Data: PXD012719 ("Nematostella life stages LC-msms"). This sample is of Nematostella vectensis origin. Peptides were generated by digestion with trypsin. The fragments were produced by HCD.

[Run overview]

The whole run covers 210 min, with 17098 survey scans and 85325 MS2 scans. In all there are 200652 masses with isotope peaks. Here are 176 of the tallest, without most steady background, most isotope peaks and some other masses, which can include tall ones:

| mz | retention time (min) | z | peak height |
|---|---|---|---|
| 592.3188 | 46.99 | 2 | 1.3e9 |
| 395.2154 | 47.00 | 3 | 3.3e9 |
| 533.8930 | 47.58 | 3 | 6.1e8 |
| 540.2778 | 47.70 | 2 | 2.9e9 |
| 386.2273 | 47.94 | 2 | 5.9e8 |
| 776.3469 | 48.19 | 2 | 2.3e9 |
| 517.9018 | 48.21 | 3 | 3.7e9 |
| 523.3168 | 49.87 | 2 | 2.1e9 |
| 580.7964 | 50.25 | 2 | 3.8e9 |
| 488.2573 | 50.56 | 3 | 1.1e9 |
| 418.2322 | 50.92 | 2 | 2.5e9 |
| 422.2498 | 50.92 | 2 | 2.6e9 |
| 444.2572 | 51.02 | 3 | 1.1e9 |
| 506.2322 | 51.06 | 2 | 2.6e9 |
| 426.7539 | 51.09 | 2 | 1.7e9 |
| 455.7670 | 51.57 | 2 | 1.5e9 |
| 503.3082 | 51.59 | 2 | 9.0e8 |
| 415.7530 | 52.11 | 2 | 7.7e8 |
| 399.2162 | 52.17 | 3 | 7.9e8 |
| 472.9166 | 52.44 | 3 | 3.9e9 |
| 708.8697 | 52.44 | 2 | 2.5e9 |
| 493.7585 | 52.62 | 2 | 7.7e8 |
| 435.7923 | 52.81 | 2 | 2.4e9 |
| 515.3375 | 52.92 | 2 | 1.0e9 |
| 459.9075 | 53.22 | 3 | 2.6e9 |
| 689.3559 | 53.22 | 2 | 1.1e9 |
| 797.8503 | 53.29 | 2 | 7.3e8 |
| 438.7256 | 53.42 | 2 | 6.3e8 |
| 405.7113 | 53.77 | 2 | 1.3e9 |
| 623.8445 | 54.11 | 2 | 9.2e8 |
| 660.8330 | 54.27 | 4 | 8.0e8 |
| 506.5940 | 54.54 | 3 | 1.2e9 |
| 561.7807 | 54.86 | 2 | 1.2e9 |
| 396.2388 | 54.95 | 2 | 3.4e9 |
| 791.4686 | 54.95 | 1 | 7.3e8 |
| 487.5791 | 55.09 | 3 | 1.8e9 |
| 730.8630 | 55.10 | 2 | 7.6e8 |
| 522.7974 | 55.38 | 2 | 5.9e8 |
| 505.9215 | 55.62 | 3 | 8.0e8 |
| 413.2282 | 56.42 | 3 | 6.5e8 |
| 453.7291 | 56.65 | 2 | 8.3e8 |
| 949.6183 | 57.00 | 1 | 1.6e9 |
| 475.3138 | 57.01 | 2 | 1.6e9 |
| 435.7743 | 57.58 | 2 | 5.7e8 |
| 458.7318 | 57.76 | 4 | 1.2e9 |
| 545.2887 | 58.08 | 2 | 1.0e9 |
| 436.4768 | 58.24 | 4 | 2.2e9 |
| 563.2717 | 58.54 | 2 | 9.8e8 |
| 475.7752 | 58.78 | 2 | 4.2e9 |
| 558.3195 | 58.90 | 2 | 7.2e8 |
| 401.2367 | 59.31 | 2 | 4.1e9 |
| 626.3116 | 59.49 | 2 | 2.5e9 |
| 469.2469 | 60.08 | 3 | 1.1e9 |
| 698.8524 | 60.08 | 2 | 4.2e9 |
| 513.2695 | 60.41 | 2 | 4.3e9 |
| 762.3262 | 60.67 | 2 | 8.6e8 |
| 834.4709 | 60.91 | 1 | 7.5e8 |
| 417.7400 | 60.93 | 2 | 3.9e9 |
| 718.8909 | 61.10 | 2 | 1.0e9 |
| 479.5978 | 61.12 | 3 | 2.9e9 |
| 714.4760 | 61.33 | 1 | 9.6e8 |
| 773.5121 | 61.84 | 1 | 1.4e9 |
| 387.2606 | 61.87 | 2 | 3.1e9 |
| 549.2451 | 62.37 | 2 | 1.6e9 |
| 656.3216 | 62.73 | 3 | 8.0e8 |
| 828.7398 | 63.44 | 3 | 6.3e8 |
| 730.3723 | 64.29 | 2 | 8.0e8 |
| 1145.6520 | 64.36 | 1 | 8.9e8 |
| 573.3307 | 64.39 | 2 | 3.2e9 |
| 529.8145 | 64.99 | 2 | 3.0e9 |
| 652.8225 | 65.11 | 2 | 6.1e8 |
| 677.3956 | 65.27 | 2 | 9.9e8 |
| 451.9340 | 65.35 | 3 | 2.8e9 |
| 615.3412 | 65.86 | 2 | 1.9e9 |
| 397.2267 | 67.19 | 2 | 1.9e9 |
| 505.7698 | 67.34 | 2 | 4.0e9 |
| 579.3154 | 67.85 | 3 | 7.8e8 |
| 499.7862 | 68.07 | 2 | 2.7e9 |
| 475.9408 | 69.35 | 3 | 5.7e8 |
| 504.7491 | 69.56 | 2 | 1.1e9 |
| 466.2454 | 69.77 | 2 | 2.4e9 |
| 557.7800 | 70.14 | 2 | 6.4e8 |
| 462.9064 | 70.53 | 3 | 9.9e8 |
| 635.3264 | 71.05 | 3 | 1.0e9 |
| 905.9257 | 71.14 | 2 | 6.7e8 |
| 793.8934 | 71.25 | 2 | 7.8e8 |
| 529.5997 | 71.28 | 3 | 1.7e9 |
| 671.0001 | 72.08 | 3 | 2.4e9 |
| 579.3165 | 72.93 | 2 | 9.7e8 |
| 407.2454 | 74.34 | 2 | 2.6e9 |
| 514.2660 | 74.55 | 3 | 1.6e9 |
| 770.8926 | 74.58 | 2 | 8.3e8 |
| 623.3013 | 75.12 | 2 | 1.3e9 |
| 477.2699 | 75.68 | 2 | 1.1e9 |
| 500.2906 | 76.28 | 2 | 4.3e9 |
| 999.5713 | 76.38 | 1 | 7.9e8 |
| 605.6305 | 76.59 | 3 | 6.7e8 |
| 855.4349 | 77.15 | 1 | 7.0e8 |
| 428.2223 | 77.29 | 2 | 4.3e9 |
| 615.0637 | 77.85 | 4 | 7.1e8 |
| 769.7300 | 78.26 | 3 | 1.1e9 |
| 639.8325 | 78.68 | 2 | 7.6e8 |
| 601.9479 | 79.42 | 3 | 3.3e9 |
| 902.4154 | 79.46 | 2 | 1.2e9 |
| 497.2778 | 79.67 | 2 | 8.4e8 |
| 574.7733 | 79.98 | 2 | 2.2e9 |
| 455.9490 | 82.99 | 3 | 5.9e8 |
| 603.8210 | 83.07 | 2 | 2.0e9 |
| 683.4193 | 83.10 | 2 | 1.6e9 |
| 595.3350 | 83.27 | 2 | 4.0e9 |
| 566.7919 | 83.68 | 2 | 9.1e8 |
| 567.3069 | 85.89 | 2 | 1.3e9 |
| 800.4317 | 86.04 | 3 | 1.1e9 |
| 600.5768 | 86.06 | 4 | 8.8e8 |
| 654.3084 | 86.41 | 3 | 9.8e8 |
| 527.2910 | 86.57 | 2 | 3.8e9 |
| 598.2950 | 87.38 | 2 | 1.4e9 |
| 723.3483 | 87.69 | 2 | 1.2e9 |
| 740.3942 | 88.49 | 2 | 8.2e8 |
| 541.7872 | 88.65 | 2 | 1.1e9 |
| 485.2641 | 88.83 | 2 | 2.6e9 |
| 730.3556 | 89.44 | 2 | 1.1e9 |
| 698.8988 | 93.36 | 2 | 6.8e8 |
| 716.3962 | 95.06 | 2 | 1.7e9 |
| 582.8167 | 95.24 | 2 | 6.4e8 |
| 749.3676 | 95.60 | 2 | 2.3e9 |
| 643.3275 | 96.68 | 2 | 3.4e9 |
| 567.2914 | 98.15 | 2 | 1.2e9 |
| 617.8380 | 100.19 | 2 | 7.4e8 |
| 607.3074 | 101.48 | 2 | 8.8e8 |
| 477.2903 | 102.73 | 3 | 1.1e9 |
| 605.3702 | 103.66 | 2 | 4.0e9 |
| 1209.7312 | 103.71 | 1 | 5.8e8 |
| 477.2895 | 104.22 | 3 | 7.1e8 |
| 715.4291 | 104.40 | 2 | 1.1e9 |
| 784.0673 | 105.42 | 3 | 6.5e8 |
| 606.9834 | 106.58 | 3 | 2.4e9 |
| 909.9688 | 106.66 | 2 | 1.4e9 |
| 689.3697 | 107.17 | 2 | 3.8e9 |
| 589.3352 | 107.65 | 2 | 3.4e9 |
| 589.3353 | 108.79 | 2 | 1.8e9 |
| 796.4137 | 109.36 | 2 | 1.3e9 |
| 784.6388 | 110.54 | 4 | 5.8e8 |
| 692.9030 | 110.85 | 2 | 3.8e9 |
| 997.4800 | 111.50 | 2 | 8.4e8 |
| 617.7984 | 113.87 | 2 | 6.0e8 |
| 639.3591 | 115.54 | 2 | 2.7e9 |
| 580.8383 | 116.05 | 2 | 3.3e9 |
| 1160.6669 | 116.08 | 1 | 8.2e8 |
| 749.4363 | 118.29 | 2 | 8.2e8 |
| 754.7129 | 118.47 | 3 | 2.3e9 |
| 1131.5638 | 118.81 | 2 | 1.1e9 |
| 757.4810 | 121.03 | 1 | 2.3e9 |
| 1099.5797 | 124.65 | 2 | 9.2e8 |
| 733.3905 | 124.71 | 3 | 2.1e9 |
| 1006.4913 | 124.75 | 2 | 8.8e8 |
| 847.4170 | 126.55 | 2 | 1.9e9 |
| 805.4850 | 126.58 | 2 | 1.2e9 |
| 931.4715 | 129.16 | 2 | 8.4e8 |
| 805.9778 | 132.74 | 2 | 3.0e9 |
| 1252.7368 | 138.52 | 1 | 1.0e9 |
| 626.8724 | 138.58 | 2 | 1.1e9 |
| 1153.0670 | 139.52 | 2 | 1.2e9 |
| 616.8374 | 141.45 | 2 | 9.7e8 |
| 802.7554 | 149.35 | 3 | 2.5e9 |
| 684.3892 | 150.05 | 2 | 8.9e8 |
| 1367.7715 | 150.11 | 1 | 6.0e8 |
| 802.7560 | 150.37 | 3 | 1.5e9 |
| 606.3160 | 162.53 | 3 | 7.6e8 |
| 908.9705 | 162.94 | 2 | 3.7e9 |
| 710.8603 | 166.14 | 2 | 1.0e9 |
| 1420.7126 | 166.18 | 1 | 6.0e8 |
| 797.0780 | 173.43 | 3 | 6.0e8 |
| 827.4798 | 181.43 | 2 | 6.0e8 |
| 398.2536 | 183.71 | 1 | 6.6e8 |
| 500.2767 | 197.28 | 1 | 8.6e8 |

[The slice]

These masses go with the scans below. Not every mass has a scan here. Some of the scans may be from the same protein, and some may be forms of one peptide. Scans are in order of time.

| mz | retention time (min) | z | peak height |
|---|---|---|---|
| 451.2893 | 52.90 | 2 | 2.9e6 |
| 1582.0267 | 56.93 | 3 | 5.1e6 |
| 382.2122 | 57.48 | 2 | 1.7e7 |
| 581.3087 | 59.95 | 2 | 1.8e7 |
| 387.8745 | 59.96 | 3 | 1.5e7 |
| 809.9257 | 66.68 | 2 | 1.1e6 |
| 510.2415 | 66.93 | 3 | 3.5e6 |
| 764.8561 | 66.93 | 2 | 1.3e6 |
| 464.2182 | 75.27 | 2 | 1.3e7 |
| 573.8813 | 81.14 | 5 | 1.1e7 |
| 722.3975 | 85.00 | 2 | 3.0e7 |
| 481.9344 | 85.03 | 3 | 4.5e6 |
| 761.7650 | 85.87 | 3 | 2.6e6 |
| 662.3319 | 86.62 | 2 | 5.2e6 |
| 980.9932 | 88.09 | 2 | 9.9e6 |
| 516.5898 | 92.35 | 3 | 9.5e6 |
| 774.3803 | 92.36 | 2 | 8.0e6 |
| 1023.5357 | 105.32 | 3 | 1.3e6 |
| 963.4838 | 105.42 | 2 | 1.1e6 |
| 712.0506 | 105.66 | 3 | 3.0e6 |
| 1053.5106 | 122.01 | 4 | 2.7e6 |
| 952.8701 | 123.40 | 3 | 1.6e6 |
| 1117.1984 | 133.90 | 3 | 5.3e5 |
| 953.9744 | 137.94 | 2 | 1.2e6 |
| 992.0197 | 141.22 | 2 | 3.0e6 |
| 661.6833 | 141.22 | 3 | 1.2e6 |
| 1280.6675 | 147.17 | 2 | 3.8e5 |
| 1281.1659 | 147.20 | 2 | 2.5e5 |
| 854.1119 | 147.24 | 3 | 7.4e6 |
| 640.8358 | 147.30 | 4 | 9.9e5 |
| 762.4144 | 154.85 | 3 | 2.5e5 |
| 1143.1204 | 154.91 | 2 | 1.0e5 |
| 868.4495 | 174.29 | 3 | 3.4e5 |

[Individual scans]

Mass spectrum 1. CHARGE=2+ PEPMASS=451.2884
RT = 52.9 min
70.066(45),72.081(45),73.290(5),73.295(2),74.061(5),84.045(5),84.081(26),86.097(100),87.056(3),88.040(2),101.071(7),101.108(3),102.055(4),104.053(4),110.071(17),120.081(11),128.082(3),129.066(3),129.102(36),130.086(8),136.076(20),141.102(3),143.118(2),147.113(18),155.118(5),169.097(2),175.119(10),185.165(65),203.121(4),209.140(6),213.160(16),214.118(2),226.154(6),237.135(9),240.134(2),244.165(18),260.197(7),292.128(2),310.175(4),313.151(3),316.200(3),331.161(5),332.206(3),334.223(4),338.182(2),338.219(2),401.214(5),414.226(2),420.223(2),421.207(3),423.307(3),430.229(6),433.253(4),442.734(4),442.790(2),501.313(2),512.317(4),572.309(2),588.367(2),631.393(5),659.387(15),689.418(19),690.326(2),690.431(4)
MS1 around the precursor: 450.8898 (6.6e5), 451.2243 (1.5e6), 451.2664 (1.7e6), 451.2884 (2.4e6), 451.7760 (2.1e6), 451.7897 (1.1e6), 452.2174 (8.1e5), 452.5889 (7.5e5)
Rank 1: LVTTQVIK - 0.98
Source protein: phenylalanine--tRNA ligase (NEMVEDRAFT_v1g172762, A7SP79)
Fragment assignments: 147.113: y1; 260.197: y2; 244.165: y4²⁺; 588.367: y5; 689.418: y6; 213.160: b2; 129.102: y1-H2O; 130.086: y1-NH3; 185.165: a2; 313.151: internal TTQ-H2O; 331.161: internal TTQ; 430.229: internal VTTQ; 72.081: imm V; 74.061: imm T; 84.045: imm Q-NH3; 84.081: imm K-NH3; 86.097: imm L/I; 101.071: imm Q; 101.108: imm K

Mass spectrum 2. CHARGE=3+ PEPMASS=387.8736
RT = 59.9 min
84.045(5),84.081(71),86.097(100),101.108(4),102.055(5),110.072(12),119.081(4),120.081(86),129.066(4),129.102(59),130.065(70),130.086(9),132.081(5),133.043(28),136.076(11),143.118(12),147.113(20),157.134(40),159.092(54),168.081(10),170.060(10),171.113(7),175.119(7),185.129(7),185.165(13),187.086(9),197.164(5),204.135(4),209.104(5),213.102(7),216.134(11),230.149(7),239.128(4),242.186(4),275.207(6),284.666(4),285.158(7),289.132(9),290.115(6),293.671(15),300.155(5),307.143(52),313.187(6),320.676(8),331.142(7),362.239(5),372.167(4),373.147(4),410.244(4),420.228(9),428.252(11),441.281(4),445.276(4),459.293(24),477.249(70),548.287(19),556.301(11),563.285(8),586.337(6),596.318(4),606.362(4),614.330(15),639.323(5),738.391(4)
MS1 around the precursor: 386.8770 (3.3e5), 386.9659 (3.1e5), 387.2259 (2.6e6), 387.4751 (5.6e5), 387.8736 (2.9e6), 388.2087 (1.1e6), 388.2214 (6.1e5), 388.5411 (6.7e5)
Rank 1: KLGEWAGLC(+57.02)K - 0.99
Source protein: 40S ribosomal protein S12 (NEMVEDRAFT_v1g171532, A7SK96)
Fragment assignments: 147.113: y1; 307.143: y2; 420.228: y3; 477.249: y4; 239.128: y4²⁺; 548.287: y5; 242.186: b2; 428.252: b4; 614.330: b5; 129.102: y1-H2O; 130.086: y1-NH3; 289.132: y2-H2O; 290.115: y2-NH3; 410.244: b4-H2O; 596.318: b5-H2O; 101.108: a1; 586.337: a5; 300.155: internal LGE; 331.142: internal GLC(+57.02); 373.147: internal GEW; 84.045: imm E-H2O; 84.081: imm K-NH3; 86.097: imm L/I; 102.055: imm E; 133.043: imm C(cam); 159.092: imm W

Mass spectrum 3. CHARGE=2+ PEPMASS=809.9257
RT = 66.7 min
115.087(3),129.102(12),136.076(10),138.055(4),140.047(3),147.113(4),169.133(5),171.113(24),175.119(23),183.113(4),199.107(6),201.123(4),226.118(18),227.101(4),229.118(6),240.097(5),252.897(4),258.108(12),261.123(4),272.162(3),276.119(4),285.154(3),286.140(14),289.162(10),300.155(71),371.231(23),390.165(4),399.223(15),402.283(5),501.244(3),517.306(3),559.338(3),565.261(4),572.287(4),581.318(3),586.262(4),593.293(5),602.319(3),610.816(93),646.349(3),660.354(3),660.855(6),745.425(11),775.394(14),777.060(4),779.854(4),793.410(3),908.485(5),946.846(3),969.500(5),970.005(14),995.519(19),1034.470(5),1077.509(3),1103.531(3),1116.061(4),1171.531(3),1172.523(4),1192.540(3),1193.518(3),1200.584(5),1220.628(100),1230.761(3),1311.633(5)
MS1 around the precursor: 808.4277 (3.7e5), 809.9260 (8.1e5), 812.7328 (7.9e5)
Rank 1: LGEVPQSYVEDVKR - 0.99
Source protein: phenylalanine--tRNA ligase (NEMVEDRAFT_v1g172762, A7SP79)
Fragment assignments: 175.119: y1; 402.283: y3; 517.306: y4; 646.349: y5; 745.425: y6; 908.485: y7; 995.519: y8; 1220.628: y10; 610.816: y10²⁺; 660.354: y11²⁺; 171.113: b2; 300.155: b3; 399.223: b4; 272.162: a3; 371.231: a4; 201.123: internal EV-CO; 226.118: internal PQ; 229.118: internal EV; 286.140: internal GEV; 136.076: imm Y

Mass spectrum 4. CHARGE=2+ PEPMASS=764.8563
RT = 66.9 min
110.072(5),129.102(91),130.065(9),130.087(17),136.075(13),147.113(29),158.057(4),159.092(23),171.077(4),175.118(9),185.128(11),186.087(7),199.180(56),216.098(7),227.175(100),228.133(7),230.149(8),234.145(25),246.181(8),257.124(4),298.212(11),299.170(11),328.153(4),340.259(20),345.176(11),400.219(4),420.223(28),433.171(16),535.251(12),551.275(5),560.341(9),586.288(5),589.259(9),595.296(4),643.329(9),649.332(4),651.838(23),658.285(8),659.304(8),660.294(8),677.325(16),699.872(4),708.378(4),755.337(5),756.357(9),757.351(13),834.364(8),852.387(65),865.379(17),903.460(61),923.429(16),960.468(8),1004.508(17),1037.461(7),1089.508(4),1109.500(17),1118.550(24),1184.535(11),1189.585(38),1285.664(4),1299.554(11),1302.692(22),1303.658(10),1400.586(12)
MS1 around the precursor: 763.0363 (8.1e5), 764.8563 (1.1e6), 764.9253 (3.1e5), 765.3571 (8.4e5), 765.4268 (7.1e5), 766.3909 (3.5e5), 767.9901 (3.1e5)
Rank 1: KTDFNAPGYDWSK - 0.99
Source protein: GH18 domain-containing protein (NEMVEDRAFT_v1g171613, A7SKK4)
Fragment assignments: 147.113: y1; 234.145: y2; 420.223: y3; 535.251: y4; 755.337: y6; 852.387: y7; 923.429: y8; 1037.461: y9; 1184.535: y10; 1299.554: y11; 230.149: b2; 345.176: b3; 677.325: b6; 1109.500: b10; 129.102: y1-H2O; 130.087: y1-NH3; 328.153: b3-NH3; 589.259: b5-NH3; 660.294: b6-NH3; 757.351: b7-NH3; 649.332: a6; 433.171: internal PGYD; 136.075: imm Y; 159.092: imm W
Probably co-isolated: ILIANTPMDADKVK (2+, m/z 764.92): 227.175: b2; 246.181: y2; 340.259: b3; 560.341: y5; 903.460: y8; 1004.508: y9; 1118.550: y10; 1189.585: y11

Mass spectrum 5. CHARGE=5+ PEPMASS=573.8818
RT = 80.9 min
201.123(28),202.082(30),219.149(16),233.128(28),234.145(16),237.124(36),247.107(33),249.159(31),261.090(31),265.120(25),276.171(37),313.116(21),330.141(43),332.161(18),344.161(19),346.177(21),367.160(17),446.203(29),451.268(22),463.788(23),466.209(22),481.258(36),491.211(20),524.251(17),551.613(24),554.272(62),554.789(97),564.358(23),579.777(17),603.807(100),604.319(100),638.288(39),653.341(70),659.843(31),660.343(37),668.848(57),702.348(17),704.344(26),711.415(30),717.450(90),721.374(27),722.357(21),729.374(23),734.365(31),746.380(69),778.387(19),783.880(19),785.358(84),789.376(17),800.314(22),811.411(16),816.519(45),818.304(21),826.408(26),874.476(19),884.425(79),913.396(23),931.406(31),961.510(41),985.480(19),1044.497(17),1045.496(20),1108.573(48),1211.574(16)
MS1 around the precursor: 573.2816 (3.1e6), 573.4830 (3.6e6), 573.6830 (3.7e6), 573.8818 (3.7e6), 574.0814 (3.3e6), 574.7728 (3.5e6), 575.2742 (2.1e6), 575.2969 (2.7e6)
Rank 1: FKPAYNPYTEPSMEVFSYHEGLKK via the M+3 peak - 0.80 or FKPAYN(+0.98)PYTEPSMEVFSYHEGLKK via the M+2 peak - 0.10
Deamidation and a 13C precursor both add about 1 Da.
Source protein: phenylalanine--tRNA ligase (NEMVEDRAFT_v1g172762, A7SP79)
Fragment assignments (best match): 711.415: y6; 874.476: y7; 961.510: y8; 481.258: y8²⁺; 1108.573: y9; 554.789: y9²⁺; 604.319: y10²⁺; 668.848: y11²⁺; 734.365: y12²⁺; 826.408: y14²⁺; 276.171: b2; 721.374: b6; 1211.574: b10; 659.843: y11-H2O²⁺; 660.343: y11-NH3²⁺; 704.344: b6-NH3; 332.161: internal PAY; 446.203: internal PAYN; 491.211: internal PYTE

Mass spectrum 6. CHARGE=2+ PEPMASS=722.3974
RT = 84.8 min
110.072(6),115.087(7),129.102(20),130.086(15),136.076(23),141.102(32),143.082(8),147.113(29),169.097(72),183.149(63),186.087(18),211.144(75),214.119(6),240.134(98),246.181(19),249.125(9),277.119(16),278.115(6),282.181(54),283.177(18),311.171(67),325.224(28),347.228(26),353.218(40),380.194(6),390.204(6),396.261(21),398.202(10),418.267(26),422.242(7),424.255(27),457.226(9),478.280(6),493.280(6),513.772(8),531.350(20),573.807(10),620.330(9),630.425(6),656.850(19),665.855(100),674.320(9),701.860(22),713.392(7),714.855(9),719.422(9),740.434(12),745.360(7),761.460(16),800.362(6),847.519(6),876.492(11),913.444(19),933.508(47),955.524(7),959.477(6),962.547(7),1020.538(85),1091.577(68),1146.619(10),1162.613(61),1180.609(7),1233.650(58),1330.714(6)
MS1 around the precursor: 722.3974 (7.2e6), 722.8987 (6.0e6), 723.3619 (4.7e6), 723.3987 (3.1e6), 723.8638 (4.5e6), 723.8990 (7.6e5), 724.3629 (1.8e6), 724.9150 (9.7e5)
Rank 1: LPAAASGDMVLATVK - 0.99
Source protein: Large ribosomal subunit protein uL14 (NEMVEDRAFT_v1g94285, A7RUW3)
Fragment assignments: 147.113: y1; 246.181: y2; 347.228: y3; 418.267: y4; 531.350: y5; 630.425: y6; 761.460: y7; 876.492: y8; 933.508: y9; 1020.538: y10; 1091.577: y11; 1162.613: y12; 1233.650: y13; 1330.714: y14; 665.855: y14²⁺; 211.144: b2; 282.181: b3; 353.218: b4; 424.255: b5; 913.444: b10; 129.102: y1-H2O; 130.086: y1-NH3; 656.850: y14-H2O²⁺; 493.280: b6-H2O; 1180.609: b13-H2O; 183.149: a2; 325.224: a4; 396.261: a5; 713.392: precursor-H2O²⁺; 115.087: internal AA-CO; 141.102: internal PA-CO; 143.082: internal AA; 169.097: internal PA; 214.119: internal AAA; 240.134: internal PAA; 311.171: internal PAAA; 398.202: internal PAAAS

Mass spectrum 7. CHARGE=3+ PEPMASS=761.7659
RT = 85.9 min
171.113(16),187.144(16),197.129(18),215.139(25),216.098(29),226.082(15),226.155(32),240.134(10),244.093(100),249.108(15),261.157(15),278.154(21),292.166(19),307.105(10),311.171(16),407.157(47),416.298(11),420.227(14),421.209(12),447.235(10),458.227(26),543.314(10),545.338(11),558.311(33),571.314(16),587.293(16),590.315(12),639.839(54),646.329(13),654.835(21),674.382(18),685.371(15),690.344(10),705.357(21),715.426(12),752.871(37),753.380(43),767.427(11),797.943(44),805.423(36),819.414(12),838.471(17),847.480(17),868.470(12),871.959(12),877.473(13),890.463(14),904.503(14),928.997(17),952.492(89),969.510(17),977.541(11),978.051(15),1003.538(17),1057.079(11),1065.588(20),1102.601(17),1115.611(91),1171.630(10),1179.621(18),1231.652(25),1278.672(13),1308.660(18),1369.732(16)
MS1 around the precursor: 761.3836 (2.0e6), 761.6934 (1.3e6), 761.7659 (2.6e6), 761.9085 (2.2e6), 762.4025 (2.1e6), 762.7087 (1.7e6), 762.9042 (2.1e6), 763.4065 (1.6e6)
Rank 1: GISAFLVPKPTPGLTLGNKEDK via the M+1 peak - 0.90
Source protein: Short-chain specific acyl-CoA dehydrogenase, mitochondrial (NEMVEDRAFT_v1g179716, A7RMA8)
Fragment assignments: 690.344: y6; 1171.630: y11; 1369.732: y13; 685.371: y13²⁺; 797.943: y15²⁺; 847.480: y16²⁺; 171.113: b2; 838.471: y16-H2O²⁺; 240.134: b3-H2O; 311.171: b4-H2O

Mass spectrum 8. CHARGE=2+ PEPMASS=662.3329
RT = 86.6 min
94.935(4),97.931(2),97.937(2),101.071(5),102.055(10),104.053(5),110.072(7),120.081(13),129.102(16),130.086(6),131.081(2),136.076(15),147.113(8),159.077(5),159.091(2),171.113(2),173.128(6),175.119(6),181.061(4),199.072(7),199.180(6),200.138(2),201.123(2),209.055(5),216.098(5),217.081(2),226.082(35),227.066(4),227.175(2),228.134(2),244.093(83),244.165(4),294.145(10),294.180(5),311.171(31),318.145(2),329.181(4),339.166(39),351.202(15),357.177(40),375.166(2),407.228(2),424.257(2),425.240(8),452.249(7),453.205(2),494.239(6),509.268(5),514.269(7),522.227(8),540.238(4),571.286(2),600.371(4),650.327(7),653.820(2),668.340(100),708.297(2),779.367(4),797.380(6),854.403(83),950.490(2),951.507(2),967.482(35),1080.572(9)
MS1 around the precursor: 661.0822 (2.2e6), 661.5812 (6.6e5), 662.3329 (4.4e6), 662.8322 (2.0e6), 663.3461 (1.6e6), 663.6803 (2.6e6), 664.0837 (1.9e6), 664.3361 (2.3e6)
Rank 1: ENLLGEPGYGFK - 0.99
Source protein: Short-chain specific acyl-CoA dehydrogenase, mitochondrial (NEMVEDRAFT_v1g179716, A7RMA8)
Fragment assignments: 147.113: y1; 294.180: y2; 351.202: y3; 514.269: y4; 571.286: y5; 668.340: y6; 797.380: y7; 854.403: y8; 967.482: y9; 1080.572: y10; 244.093: b2; 357.177: b3; 129.102: y1-H2O; 130.086: y1-NH3; 779.367: y7-H2O; 226.082: b2-H2O; 227.066: b2-NH3; 339.166: b3-H2O; 452.249: b4-H2O; 509.268: b5-H2O; 102.055: a1; 216.098: a2; 329.181: a3; 653.820: precursor-NH3²⁺; 171.113: internal LG; 199.180: internal LL-CO; 200.138: internal NL-CO; 227.175: internal LL; 228.134: internal NL; 318.145: internal PGY; 375.166: internal PGYG; 120.081: imm F; 136.076: imm Y

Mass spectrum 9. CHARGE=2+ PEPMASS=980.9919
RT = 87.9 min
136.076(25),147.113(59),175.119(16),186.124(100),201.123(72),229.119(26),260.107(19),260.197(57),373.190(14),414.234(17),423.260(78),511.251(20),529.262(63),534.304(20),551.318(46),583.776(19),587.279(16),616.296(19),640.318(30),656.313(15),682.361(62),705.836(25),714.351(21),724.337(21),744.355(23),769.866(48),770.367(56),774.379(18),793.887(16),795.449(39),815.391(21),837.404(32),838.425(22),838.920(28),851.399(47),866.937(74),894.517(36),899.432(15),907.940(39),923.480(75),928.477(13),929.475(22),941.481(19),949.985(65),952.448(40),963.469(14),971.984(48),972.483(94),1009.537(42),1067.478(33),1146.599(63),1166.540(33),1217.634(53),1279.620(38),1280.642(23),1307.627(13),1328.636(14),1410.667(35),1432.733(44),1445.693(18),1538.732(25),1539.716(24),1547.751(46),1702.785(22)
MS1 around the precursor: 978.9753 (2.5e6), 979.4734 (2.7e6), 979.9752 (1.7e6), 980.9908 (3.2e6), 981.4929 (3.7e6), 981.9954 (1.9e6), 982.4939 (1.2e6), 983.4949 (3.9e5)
Rank 1: DIGKDSQAHDVLMQYLK - 0.99
Source protein: 40S ribosomal protein S12 (NEMVEDRAFT_v1g171532, A7SK96)
Fragment assignments: 147.113: y1; 260.197: y2; 423.260: y3; 551.318: y4; 682.361: y5; 795.449: y6; 894.517: y7; 1009.537: y8; 1146.599: y9; 1217.634: y10; 1432.733: y12; 1547.751: y13; 774.379: y13²⁺; 838.425: y14²⁺; 866.937: y15²⁺; 923.480: y16²⁺; 229.119: b2; 414.234: b4; 529.262: b5; 616.296: b6; 744.355: b7; 815.391: b8; 952.448: b9; 1067.478: b10; 1166.540: b11; 583.776: b11²⁺; 1279.620: b12; 640.318: b12²⁺; 1410.667: b13; 705.836: b13²⁺; 1538.732: b14; 769.866: b14²⁺; 851.399: b15²⁺; 907.940: b16²⁺; 511.251: b5-H2O; 899.432: b16-NH3²⁺; 201.123: a2; 971.984: precursor-H2O²⁺; 972.483: precursor-NH3²⁺; 186.124: internal GK; 260.107: internal MQ; 373.190: internal LMQ; 136.076: imm Y; 770.367: b14²⁺ 13C; 838.920: y14²⁺ 13C

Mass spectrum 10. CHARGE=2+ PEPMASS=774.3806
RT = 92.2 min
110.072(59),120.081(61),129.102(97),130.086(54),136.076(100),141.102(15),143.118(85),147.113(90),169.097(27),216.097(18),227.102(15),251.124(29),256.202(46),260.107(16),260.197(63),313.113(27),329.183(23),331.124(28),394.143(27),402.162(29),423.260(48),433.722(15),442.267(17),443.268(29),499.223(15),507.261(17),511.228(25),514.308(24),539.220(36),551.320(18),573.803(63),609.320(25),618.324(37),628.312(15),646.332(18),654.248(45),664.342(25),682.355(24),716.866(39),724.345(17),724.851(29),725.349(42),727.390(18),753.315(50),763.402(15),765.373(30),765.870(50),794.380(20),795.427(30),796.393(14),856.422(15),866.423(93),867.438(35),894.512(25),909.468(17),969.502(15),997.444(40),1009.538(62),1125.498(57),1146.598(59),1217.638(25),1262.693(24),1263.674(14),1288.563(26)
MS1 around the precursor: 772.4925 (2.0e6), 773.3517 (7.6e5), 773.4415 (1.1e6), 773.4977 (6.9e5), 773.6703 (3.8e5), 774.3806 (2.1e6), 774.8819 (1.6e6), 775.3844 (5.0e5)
Relative to scan 9, the neutral mass is about 413.22 Da lighter. Shared peaks include that scan's y2, y3, y4, y5, y7, y8, y9 and y10. Moved by the same mass: scan 9's b7 to 331.124 (b3 here), b8 to 402.162 (b4 here), b9 to 539.220 (b5 here), b10 to 654.248 (b6 here), b11 to 753.315 (b7 here).
Rank 1: DSQAHDVLMQYLK - 0.99
Source protein: 40S ribosomal protein S12 (NEMVEDRAFT_v1g171532, A7SK96)
Fragment assignments: 147.113: y1; 260.197: y2; 423.260: y3; 551.320: y4; 682.355: y5; 894.512: y7; 1009.538: y8; 1146.598: y9; 573.803: y9²⁺; 1217.638: y10; 609.320: y10²⁺; 716.866: y12²⁺; 331.124: b3; 402.162: b4; 539.220: b5; 654.248: b6; 753.315: b7; 997.444: b9; 499.223: b9²⁺; 1125.498: b10; 1288.563: b11; 129.102: y1-H2O; 130.086: y1-NH3; 664.342: y11-H2O²⁺; 313.113: b3-H2O; 511.228: a5; 765.373: precursor-H2O²⁺; 765.870: precursor-NH3²⁺; 216.097: internal SQ; 260.107: internal MQ; 110.072: imm H; 136.076: imm Y

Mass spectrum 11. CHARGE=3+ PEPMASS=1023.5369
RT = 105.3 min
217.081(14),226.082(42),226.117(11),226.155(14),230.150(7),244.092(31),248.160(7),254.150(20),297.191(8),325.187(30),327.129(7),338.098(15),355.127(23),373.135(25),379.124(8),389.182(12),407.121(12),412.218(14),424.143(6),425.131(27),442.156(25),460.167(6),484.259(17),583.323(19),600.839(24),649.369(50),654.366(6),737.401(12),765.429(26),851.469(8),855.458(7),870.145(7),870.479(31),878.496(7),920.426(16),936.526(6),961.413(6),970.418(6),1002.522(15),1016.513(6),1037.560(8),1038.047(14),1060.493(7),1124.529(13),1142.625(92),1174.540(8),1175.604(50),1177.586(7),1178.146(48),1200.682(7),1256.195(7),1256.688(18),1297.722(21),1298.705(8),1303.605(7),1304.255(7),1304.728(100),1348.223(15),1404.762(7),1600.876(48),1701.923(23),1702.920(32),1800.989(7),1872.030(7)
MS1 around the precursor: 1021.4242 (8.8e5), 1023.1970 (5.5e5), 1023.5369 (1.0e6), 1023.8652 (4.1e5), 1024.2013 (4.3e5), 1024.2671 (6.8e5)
Rank 1: ENESPGVAPLAMAVTPVTKPAEVITSTETK via the M+1 peak - 0.99
Source protein: RanBD1 domain-containing protein (NEMVEDRAFT_v1g237429, A7SQ74)
Fragment assignments: 248.160: y2; 878.496: y8; 1175.604: y11; 1404.762: y13; 1600.876: y15; 1701.923: y16; 851.469: y16²⁺; 1800.989: y17; 1872.030: y18; 936.526: y18²⁺; 1037.560: y20²⁺; 1142.625: y22²⁺; 1178.146: y23²⁺; 1256.195: y25²⁺; 1304.728: y26²⁺; 1348.223: y27²⁺; 244.092: b2; 373.135: b3; 460.167: b4; 230.150: y2-H2O; 226.082: b2-H2O; 355.127: b3-H2O; 442.156: b4-H2O; 217.081: internal ES; 226.155: internal KP; 254.150: internal PGV; 297.191: internal KPA; 325.187: internal PGVA; 484.259: internal PLAMA; 583.323: internal PLAMAV; 1256.688: y25²⁺ 13C; 1702.920: y16 13C

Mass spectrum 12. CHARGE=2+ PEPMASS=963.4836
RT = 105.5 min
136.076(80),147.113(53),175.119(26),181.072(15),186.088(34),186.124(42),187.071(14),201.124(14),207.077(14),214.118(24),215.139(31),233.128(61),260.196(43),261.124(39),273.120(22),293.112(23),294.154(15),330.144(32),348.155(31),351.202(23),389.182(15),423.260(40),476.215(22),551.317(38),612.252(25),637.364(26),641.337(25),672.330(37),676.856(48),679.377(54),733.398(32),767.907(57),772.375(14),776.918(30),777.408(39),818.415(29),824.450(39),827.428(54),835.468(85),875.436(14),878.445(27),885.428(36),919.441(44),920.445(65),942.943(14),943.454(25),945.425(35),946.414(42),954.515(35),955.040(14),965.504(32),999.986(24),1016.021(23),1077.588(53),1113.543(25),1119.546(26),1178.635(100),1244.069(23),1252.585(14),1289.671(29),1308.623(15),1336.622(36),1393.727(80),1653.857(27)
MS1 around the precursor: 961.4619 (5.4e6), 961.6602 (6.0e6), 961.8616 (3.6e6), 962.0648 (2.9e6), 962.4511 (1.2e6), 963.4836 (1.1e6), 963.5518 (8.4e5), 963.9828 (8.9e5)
Rank 1: ANSPYSQTLEGVQQYLK - 0.99
Source protein: GH18 domain-containing protein (NEMVEDRAFT_v1g171613, A7SKK4)
Fragment assignments: 147.113: y1; 260.196: y2; 423.260: y3; 551.317: y4; 679.377: y5; 835.468: y7; 1077.588: y9; 1178.635: y10; 1393.727: y12; 1653.857: y14; 827.428: y14²⁺; 186.088: b2; 273.120: b3; 1289.671: y11-NH3; 818.415: y14-H2O²⁺; 919.441: y16-NH3²⁺; 945.425: b9-NH3; 187.071: internal EG; 215.139: internal TL; 233.128: internal PY-CO; 261.124: internal PY; 330.144: internal SPY-H2O; 348.155: internal SPY; 476.215: internal PYSQ; 136.076: imm Y

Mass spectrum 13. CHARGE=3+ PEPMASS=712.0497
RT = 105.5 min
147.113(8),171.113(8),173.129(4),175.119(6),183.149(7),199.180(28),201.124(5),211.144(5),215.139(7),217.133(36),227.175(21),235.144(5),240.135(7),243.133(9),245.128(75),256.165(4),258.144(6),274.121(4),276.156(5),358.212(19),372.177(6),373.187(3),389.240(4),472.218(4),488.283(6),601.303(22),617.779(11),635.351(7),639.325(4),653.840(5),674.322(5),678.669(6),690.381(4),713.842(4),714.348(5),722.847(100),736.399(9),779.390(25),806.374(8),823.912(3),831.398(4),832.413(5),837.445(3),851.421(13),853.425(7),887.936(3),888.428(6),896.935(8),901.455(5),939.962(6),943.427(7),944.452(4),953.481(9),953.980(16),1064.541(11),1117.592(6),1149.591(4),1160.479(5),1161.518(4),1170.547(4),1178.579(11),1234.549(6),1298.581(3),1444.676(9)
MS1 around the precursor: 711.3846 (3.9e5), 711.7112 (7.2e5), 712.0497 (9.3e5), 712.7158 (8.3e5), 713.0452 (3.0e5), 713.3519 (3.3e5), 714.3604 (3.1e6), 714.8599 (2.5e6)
Rank 1: LLLEEVEKNGGVDTFELAR via the M+2 peak - 0.99
Source protein: phenylalanine--tRNA ligase (NEMVEDRAFT_v1g172762, A7SP79)
Fragment assignments: 175.119: y1; 488.283: y4; 635.351: y5; 736.399: y6; 851.421: y7; 1064.541: y10; 1178.579: y11; 653.840: y12²⁺; 832.413: y15²⁺; 896.935: y16²⁺; 953.481: y17²⁺; 227.175: b2; 823.912: y15-NH3²⁺; 887.936: y16-H2O²⁺; 888.428: y16-NH3²⁺; 199.180: a2; 372.177: internal LEE; 953.980: y17²⁺ 13C

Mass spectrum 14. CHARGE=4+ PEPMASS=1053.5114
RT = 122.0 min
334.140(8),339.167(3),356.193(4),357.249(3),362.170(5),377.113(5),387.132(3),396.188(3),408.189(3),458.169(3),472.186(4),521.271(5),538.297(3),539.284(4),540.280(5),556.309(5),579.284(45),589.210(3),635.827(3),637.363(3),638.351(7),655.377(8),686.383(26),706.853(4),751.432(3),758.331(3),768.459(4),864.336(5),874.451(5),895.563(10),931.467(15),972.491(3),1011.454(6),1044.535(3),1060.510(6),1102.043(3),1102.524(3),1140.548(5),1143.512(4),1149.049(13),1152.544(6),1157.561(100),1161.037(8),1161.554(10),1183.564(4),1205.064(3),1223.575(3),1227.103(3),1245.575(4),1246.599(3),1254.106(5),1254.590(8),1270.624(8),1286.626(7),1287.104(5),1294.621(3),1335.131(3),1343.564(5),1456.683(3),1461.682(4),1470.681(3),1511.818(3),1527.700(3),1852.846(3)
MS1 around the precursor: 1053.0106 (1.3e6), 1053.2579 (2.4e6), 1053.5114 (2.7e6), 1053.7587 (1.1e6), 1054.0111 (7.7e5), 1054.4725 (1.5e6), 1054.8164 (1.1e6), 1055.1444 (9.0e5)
Rank 1: QVQSLVLTDEGNQIAEN(+0.98)GSHEAWVFDAIPEGGMPQSNIK via the M+1 peak - 0.65 or QVQSLVLTDEGNQIAENGSHEAWVFDAIPEGGMPQSNIK via the M+2 peak - 0.20
Deamidation and a 13C precursor both add about 1 Da.
Source protein: phenylalanine--tRNA ligase (NEMVEDRAFT_v1g172762, A7SP79)
Fragment assignments (best match): 686.383: y6; 874.451: y8; 931.467: y9; 1060.510: y10; 1157.561: y11; 579.284: y11²⁺; 635.827: y12²⁺; 356.193: b3; 556.309: b5; 655.377: b6; 768.459: b7; 1161.554: b22²⁺; 1254.590: b23²⁺; 1470.681: b27²⁺; 339.167: b3-NH3; 538.297: b5-H2O; 539.284: b5-NH3; 637.363: b6-H2O; 638.351: b6-NH3; 751.432: b7-NH3; 1152.544: b22-H2O²⁺; 1245.575: b23-H2O²⁺; 1461.682: b27-H2O²⁺; 334.140: internal FDA; 362.170: internal VFD; 472.186: internal PEGGM; 540.280: internal PQSNI

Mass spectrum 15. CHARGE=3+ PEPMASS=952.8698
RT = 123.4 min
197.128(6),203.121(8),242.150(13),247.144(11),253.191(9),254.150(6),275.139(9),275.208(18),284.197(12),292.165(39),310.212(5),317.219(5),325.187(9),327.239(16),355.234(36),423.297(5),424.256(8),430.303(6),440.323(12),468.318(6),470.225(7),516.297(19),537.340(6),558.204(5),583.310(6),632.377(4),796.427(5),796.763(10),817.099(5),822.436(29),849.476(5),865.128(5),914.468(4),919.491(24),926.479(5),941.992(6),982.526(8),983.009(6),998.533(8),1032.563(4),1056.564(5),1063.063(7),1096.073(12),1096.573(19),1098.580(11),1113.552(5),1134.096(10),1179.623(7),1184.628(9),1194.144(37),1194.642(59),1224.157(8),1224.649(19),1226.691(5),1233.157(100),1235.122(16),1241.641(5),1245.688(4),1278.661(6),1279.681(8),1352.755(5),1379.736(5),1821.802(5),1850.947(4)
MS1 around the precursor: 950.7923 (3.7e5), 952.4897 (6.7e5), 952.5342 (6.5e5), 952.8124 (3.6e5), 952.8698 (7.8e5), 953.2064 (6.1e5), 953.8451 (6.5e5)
Rank 1: IALGLPVGAVINC(+57.02)ADNTGGKNLYIIAVK via the M+2 peak - 0.70 or IALGLPVGAVINC(+57.02)ADNTGGKN(+0.98)LYIIAVK via the M+1 peak - 0.05 or IALGLPVGAVIN(+0.98)C(+57.02)ADNTGGKNLYIIAVK via the M+1 peak - 0.05
Deamidation and a 13C precursor both add about 1 Da.
Source protein: Large ribosomal subunit protein uL14 (NEMVEDRAFT_v1g94285, A7RUW3)
Fragment assignments (best match): 317.219: y3; 430.303: y4; 1850.947: y17; 982.526: y18²⁺; 1096.073: y21²⁺; 1194.144: y23²⁺; 355.234: b4; 468.318: b5; 327.239: a4; 440.323: a5; 1096.573: y21²⁺ 13C; 1194.642: y23²⁺ 13C

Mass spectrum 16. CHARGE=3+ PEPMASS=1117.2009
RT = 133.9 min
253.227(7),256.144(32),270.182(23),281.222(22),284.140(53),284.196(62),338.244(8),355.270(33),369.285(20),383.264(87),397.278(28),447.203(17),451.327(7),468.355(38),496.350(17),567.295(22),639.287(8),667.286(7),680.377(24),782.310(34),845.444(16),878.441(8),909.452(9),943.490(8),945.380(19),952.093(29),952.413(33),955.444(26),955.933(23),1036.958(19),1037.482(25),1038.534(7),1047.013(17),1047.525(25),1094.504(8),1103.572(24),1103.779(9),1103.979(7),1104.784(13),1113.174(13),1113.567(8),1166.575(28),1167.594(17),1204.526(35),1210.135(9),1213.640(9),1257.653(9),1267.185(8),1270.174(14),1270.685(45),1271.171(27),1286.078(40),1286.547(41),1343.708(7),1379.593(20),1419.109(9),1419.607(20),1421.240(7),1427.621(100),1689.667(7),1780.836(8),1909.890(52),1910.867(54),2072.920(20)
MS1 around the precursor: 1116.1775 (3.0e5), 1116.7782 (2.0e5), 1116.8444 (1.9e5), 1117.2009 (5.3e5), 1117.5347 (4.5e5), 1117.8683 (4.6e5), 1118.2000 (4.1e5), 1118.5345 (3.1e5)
Rank 1: LVLGLPWYGYDYPC(+57.02)EEIDEKNDIC(+57.02)FIK - 0.90
Source protein: GH18 domain-containing protein (NEMVEDRAFT_v1g171613, A7SKK4)
Fragment assignments: 567.295: y4; 680.377: y5; 909.452: y7; 1166.575: y9; 1909.890: y15; 955.444: y15²⁺; 2072.920: y16; 1036.958: y16²⁺; 1204.526: y19²⁺; 1286.078: y20²⁺; 1427.621: y22²⁺; 383.264: b4; 496.350: b5; 1419.109: y22-NH3²⁺; 355.270: a4; 468.355: a5; 270.182: internal VLG; 284.196: internal LGL; 447.203: internal PWY; 667.286: internal PWYGY; 782.310: internal PWYGYD; 1419.607: y22-NH3²⁺ 13C

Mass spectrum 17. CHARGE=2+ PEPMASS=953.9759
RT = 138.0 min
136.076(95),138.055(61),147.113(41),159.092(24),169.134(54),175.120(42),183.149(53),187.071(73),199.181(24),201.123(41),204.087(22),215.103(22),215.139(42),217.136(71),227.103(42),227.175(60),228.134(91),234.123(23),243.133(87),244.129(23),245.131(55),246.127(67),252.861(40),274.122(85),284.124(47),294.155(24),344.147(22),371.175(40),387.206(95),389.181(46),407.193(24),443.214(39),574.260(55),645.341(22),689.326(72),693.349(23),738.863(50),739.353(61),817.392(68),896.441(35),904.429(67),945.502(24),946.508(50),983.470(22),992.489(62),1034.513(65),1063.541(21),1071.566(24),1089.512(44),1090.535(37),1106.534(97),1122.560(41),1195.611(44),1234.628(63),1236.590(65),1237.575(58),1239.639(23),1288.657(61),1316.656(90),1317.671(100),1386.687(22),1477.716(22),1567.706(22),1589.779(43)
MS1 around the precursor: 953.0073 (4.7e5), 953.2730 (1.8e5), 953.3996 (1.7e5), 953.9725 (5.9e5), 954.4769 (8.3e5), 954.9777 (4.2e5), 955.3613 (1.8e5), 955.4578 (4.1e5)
Rank 1: VDLDMVYRNPIC(+57.02)LLEG - 0.99
Source protein: phenylalanine--tRNA ligase (NEMVEDRAFT_v1g172762, A7SP79)
Fragment assignments: 1071.566: y9; 1234.628: y10; 904.429: y15²⁺; 215.103: b2; 443.214: b4; 574.260: b5; 992.489: b8; 1106.534: b9; 1316.656: b11; 738.863: b12²⁺; 1589.779: b13; 187.071: y2-H2O; 1089.512: b9-NH3; 344.147: internal DLD; 371.175: internal PIC(+57.02); 387.206: internal IC(+57.02)L; 136.076: imm Y

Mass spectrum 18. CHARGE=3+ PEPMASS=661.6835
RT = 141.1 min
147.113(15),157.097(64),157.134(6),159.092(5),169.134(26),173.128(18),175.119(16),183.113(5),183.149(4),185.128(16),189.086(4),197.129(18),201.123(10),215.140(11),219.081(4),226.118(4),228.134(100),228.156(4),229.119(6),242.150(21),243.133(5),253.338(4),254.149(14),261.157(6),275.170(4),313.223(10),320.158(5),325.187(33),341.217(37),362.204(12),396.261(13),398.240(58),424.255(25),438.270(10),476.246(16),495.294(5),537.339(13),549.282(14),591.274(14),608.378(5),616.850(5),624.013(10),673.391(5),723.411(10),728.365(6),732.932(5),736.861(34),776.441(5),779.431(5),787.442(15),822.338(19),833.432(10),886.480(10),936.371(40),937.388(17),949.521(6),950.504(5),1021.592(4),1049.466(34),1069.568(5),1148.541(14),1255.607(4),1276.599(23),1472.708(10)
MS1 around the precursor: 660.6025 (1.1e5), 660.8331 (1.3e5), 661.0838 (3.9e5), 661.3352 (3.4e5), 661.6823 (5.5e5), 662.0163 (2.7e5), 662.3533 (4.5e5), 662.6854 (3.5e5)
Rank 1: (+43.01)-IALGLPVGAVINC(+57.02)ADNTGGK - 0.90
Source protein: Large ribosomal subunit protein uL14 (NEMVEDRAFT_v1g94285, A7RUW3)
Fragment assignments: 147.113: y1; 261.157: y3; 362.204: y4; 476.246: y5; 591.274: y6; 822.338: y8; 936.371: y9; 1049.466: y10; 1148.541: y11; 1276.599: y13; 1472.708: y15; 736.861: y15²⁺; 157.097: b1; 228.134: b2; 341.217: b3; 398.240: b4; 608.378: b6; 313.223: a3; 157.134: internal AL-CO; 169.134: internal PV-CO; 185.128: internal AL; 197.129: internal PV; 242.150: internal ALG; 254.149: internal PVG; 325.187: internal PVGA; 424.255: internal PVGAV; 537.339: internal PVGAVI

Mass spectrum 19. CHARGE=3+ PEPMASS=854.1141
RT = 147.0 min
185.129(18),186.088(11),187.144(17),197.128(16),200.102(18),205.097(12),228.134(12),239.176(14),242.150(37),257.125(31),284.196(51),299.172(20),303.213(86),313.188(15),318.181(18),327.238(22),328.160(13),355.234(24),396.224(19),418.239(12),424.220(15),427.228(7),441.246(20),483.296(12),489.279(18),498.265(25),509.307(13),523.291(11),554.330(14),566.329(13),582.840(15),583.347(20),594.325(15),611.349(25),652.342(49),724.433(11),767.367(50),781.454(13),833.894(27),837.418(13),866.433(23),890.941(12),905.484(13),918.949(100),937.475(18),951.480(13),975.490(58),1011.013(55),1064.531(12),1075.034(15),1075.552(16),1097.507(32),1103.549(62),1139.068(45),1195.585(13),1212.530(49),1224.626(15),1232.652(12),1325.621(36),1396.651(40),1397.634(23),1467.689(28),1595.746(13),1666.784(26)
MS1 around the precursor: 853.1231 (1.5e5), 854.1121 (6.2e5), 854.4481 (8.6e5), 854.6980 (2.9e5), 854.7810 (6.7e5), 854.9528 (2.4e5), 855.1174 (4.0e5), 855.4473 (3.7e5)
Rank 1: IGIAGQALGIAQAALDC(+57.02)AVDYADKR - 0.99
Source protein: Short-chain specific acyl-CoA dehydrogenase, mitochondrial (NEMVEDRAFT_v1g179716, A7RMA8)
Fragment assignments: 303.213: y2; 418.239: y3; 489.279: y4; 652.342: y5; 767.367: y6; 866.433: y7; 937.475: y8; 1097.507: y9; 1212.530: y10; 1325.621: y11; 1396.651: y12; 1467.689: y13; 1595.746: y14; 1666.784: y15; 833.894: y15²⁺; 918.949: y17²⁺; 975.490: y18²⁺; 1011.013: y19²⁺; 1075.034: y20²⁺; 1103.549: y21²⁺; 1139.068: y22²⁺; 284.196: b3; 355.234: b4; 611.349: b7; 724.433: b8; 781.454: b9; 523.291: b6-NH3; 594.325: b7-NH3; 327.238: a4; 185.129: internal IA; 186.088: internal GQ; 200.102: internal QA; 242.150: internal GIA; 257.125: internal AGQ; 299.172: internal GIAG; 313.188: internal QAL; 328.160: internal AGQA

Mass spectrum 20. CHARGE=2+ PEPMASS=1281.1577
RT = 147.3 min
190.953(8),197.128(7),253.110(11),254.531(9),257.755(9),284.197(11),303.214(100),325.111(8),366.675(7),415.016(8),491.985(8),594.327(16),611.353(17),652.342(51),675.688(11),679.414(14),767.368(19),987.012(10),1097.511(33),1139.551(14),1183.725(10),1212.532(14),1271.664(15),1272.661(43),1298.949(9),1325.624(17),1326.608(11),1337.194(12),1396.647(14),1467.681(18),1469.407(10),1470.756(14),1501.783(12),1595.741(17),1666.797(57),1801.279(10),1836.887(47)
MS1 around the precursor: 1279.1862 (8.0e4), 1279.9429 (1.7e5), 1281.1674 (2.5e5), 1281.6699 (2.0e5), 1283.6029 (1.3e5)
Rank 1: IGIAGQALGIAQAALDC(+57.02)AVDYADKR via the M+1 peak - 0.90 or IGIAGQ(+0.98)ALGIAQAALDC(+57.02)AVDYADKR - 0.05
Deamidation and a 13C precursor both add about 1 Da.
Source protein: Short-chain specific acyl-CoA dehydrogenase, mitochondrial (NEMVEDRAFT_v1g179716, A7RMA8)
Fragment assignments (best match): 303.214: y2; 652.342: y5; 767.368: y6; 1097.511: y9; 1212.532: y10; 1325.624: y11; 1396.647: y12; 1467.681: y13; 1595.741: y14; 1666.797: y15; 1836.887: y17; 284.197: b3; 611.353: b7; 594.327: b7-NH3; 1271.664: precursor-H2O²⁺

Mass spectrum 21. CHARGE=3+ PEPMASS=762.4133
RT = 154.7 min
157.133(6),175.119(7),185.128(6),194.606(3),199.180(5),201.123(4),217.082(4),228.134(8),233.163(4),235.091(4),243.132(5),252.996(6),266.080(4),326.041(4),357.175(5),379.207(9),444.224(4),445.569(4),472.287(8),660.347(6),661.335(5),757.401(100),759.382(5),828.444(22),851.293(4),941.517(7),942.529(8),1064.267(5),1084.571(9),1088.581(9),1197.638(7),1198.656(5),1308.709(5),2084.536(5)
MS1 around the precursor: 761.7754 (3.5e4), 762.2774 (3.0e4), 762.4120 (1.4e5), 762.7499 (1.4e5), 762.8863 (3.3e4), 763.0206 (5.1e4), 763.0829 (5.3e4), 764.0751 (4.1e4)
Rank 1: ADTATGNILLNIFLAPGMPISR - 0.90
Source protein: RanBD1 domain-containing protein (NEMVEDRAFT_v1g237429, A7SQ74)
Fragment assignments: 175.119: y1; 472.287: y4; 660.347: y6; 757.401: y7; 379.207: y7²⁺; 828.444: y8; 941.517: y9; 1088.581: y10; 1084.571: b11; 1197.638: b12; 228.134: y4-NH3²⁺; 157.133: internal LA-CO; 185.128: internal LA; 201.123: internal IS; 217.082: internal DT; 942.529: y9 13C

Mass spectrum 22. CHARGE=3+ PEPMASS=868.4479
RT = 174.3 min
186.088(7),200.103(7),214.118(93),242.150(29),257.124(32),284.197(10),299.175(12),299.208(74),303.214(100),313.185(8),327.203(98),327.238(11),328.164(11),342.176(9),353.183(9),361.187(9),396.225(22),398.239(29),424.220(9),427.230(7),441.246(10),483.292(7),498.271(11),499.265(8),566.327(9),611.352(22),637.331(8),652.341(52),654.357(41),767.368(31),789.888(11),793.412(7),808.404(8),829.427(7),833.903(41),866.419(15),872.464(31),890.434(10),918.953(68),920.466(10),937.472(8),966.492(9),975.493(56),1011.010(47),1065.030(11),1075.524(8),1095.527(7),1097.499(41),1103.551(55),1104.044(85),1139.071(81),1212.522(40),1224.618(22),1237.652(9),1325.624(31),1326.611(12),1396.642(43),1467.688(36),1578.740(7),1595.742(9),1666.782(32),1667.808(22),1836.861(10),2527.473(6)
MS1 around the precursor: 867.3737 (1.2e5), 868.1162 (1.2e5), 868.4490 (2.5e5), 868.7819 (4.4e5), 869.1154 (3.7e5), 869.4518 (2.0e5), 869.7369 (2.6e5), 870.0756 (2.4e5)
Relative to scan 19, the neutral mass is about 43.00 Da heavier. Shared peaks include scan 19's y14, y15, y15²⁺, y17²⁺, y18²⁺, y19²⁺, y21²⁺ and y22²⁺. Moved by the same mass: scan 19's b3 to 327.203, b4 to 398.239, b7 to 654.357.
Rank 1: (+43.01)-IGIAGQALGIAQAALDC(+57.02)AVDYADKR - 0.75
Source protein: Short-chain specific acyl-CoA dehydrogenase, mitochondrial (NEMVEDRAFT_v1g179716, A7RMA8), if the peptide is right
Fragment assignments: 303.214: y2; 652.341: y5; 767.368: y6; 937.472: y8; 1097.499: y9; 1212.522: y10; 1325.624: y11; 1396.642: y12; 1467.688: y13; 1595.742: y14; 1666.782: y15; 833.903: y15²⁺; 890.434: y16²⁺; 918.953: y17²⁺; 975.493: y18²⁺; 1011.010: y19²⁺; 1103.551: y21²⁺; 1139.071: y22²⁺; 214.118: b2; 327.203: b3; 398.239: b4; 654.357: b7; 1578.740: y14-NH3; 966.492: y18-H2O²⁺; 637.331: b7-NH3; 299.208: a3; 186.088: internal GQ; 200.103: internal QA; 242.150: internal GIA; 257.124: internal AGQ; 284.197: internal LGI; 313.185: internal QAL; 328.164: internal AGQA; 342.176: internal AQAA; 1104.044: y21²⁺ 13C

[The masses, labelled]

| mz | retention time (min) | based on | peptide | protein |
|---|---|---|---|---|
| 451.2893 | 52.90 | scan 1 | LVTTQVIK | phenylalanine--tRNA ligase (A7SP79) |
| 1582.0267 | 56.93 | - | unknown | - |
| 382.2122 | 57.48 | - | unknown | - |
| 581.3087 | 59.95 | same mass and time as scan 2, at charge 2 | KLGEWAGLC(+57.02)K | 40S ribosomal protein S12 (A7SK96) |
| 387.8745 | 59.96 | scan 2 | KLGEWAGLC(+57.02)K | 40S ribosomal protein S12 (A7SK96) |
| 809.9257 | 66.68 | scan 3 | LGEVPQSYVEDVKR | phenylalanine--tRNA ligase (A7SP79) |
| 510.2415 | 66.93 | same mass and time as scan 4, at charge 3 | KTDFNAPGYDWSK | GH18 domain-containing protein (A7SKK4) |
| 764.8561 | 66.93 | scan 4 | KTDFNAPGYDWSK | GH18 domain-containing protein (A7SKK4) |
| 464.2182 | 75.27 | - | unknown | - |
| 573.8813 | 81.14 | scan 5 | FKPAYNPYTEPSMEVFSYHEGLKK via the M+3 peak (uncertain) | phenylalanine--tRNA ligase (A7SP79) |
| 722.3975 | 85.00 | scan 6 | LPAAASGDMVLATVK | Large ribosomal subunit protein uL14 (A7RUW3) |
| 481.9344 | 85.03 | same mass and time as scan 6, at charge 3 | LPAAASGDMVLATVK | Large ribosomal subunit protein uL14 (A7RUW3) |
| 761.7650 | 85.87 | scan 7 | GISAFLVPKPTPGLTLGNKEDK via the M+1 peak | Short-chain specific acyl-CoA dehydrogenase, mitochondrial (A7RMA8) |
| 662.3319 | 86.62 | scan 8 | ENLLGEPGYGFK | Short-chain specific acyl-CoA dehydrogenase, mitochondrial (A7RMA8) |
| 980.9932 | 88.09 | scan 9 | DIGKDSQAHDVLMQYLK | 40S ribosomal protein S12 (A7SK96) |
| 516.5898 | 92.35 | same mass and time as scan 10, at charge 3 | DSQAHDVLMQYLK | 40S ribosomal protein S12 (A7SK96) |
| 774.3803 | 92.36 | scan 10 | DSQAHDVLMQYLK | 40S ribosomal protein S12 (A7SK96) |
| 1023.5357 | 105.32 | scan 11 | ENESPGVAPLAMAVTPVTKPAEVITSTETK via the M+1 peak | RanBD1 domain-containing protein (A7SQ74) |
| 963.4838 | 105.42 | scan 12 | ANSPYSQTLEGVQQYLK | GH18 domain-containing protein (A7SKK4) |
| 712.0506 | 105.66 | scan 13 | LLLEEVEKNGGVDTFELAR via the M+2 peak | phenylalanine--tRNA ligase (A7SP79) |
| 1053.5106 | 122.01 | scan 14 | QVQSLVLTDEGNQIAEN(+0.98)GSHEAWVFDAIPEGGMPQSNIK via the M+1 peak (uncertain) | phenylalanine--tRNA ligase (A7SP79) |
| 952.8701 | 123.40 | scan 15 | IALGLPVGAVINC(+57.02)ADNTGGKNLYIIAVK via the M+2 peak (uncertain) | Large ribosomal subunit protein uL14 (A7RUW3) |
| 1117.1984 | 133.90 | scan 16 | LVLGLPWYGYDYPC(+57.02)EEIDEKNDIC(+57.02)FIK | GH18 domain-containing protein (A7SKK4) |
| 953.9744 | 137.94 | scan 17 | VDLDMVYRNPIC(+57.02)LLEG | phenylalanine--tRNA ligase (A7SP79) |
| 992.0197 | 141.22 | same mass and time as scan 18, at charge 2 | (+43.01)-IALGLPVGAVINC(+57.02)ADNTGGK | Large ribosomal subunit protein uL14 (A7RUW3) |
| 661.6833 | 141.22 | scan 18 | (+43.01)-IALGLPVGAVINC(+57.02)ADNTGGK | Large ribosomal subunit protein uL14 (A7RUW3) |
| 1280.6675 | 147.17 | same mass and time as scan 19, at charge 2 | IGIAGQALGIAQAALDC(+57.02)AVDYADKR | Short-chain specific acyl-CoA dehydrogenase, mitochondrial (A7RMA8) |
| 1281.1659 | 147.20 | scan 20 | IGIAGQALGIAQAALDC(+57.02)AVDYADKR via the M+1 peak | Short-chain specific acyl-CoA dehydrogenase, mitochondrial (A7RMA8) |
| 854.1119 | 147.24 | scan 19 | IGIAGQALGIAQAALDC(+57.02)AVDYADKR | Short-chain specific acyl-CoA dehydrogenase, mitochondrial (A7RMA8) |
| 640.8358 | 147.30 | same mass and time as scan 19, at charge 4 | IGIAGQALGIAQAALDC(+57.02)AVDYADKR | Short-chain specific acyl-CoA dehydrogenase, mitochondrial (A7RMA8) |
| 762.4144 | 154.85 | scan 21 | ADTATGNILLNIFLAPGMPISR | RanBD1 domain-containing protein (A7SQ74) |
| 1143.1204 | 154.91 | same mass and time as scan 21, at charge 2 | ADTATGNILLNIFLAPGMPISR | RanBD1 domain-containing protein (A7SQ74) |
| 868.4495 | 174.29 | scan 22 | (+43.01)-IGIAGQALGIAQAALDC(+57.02)AVDYADKR (uncertain) | Short-chain specific acyl-CoA dehydrogenase, mitochondrial (A7RMA8), if the peptide is right |

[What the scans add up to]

- Scans 1, 3, 5, 13, 14 and 17: 6 peptides of phenylalanine--tRNA ligase (NEMVEDRAFT_v1g172762, A7SP79). These scans cover residues 9-27, 56-94, 164-171, 287-300, 407-430 and 484-499 of its 499 residues.
- Scans 2, 9 and 10: 3 peptides of 40S ribosomal protein S12 (NEMVEDRAFT_v1g171532, A7SK96). These scans cover residues 91-100 and 120-136 of its 141 residues.
- Scans 4, 12 and 16: 3 peptides of GH18 domain-containing protein (NEMVEDRAFT_v1g171613, A7SKK4). These scans cover residues 57-69, 216-232 and 240-266 of its 389 residues.
- Scans 6, 15 and 18: 3 peptides of Large ribosomal subunit protein uL14 (NEMVEDRAFT_v1g94285, A7RUW3). These scans cover residues 12-39 and 48-62 of its 136 residues.
- Scans 7, 8, 19 and 20: 3 peptides of Short-chain specific acyl-CoA dehydrogenase, mitochondrial (NEMVEDRAFT_v1g179716, A7RMA8). These scans cover residues 216-237, 258-269 and 280-304 of its 419 residues. Scan 22 may belong here too.
- Scans 11 and 21: 2 peptides of RanBD1 domain-containing protein (NEMVEDRAFT_v1g237429, A7SQ74). These scans cover residues 210-239 and 363-384 of its 438 residues.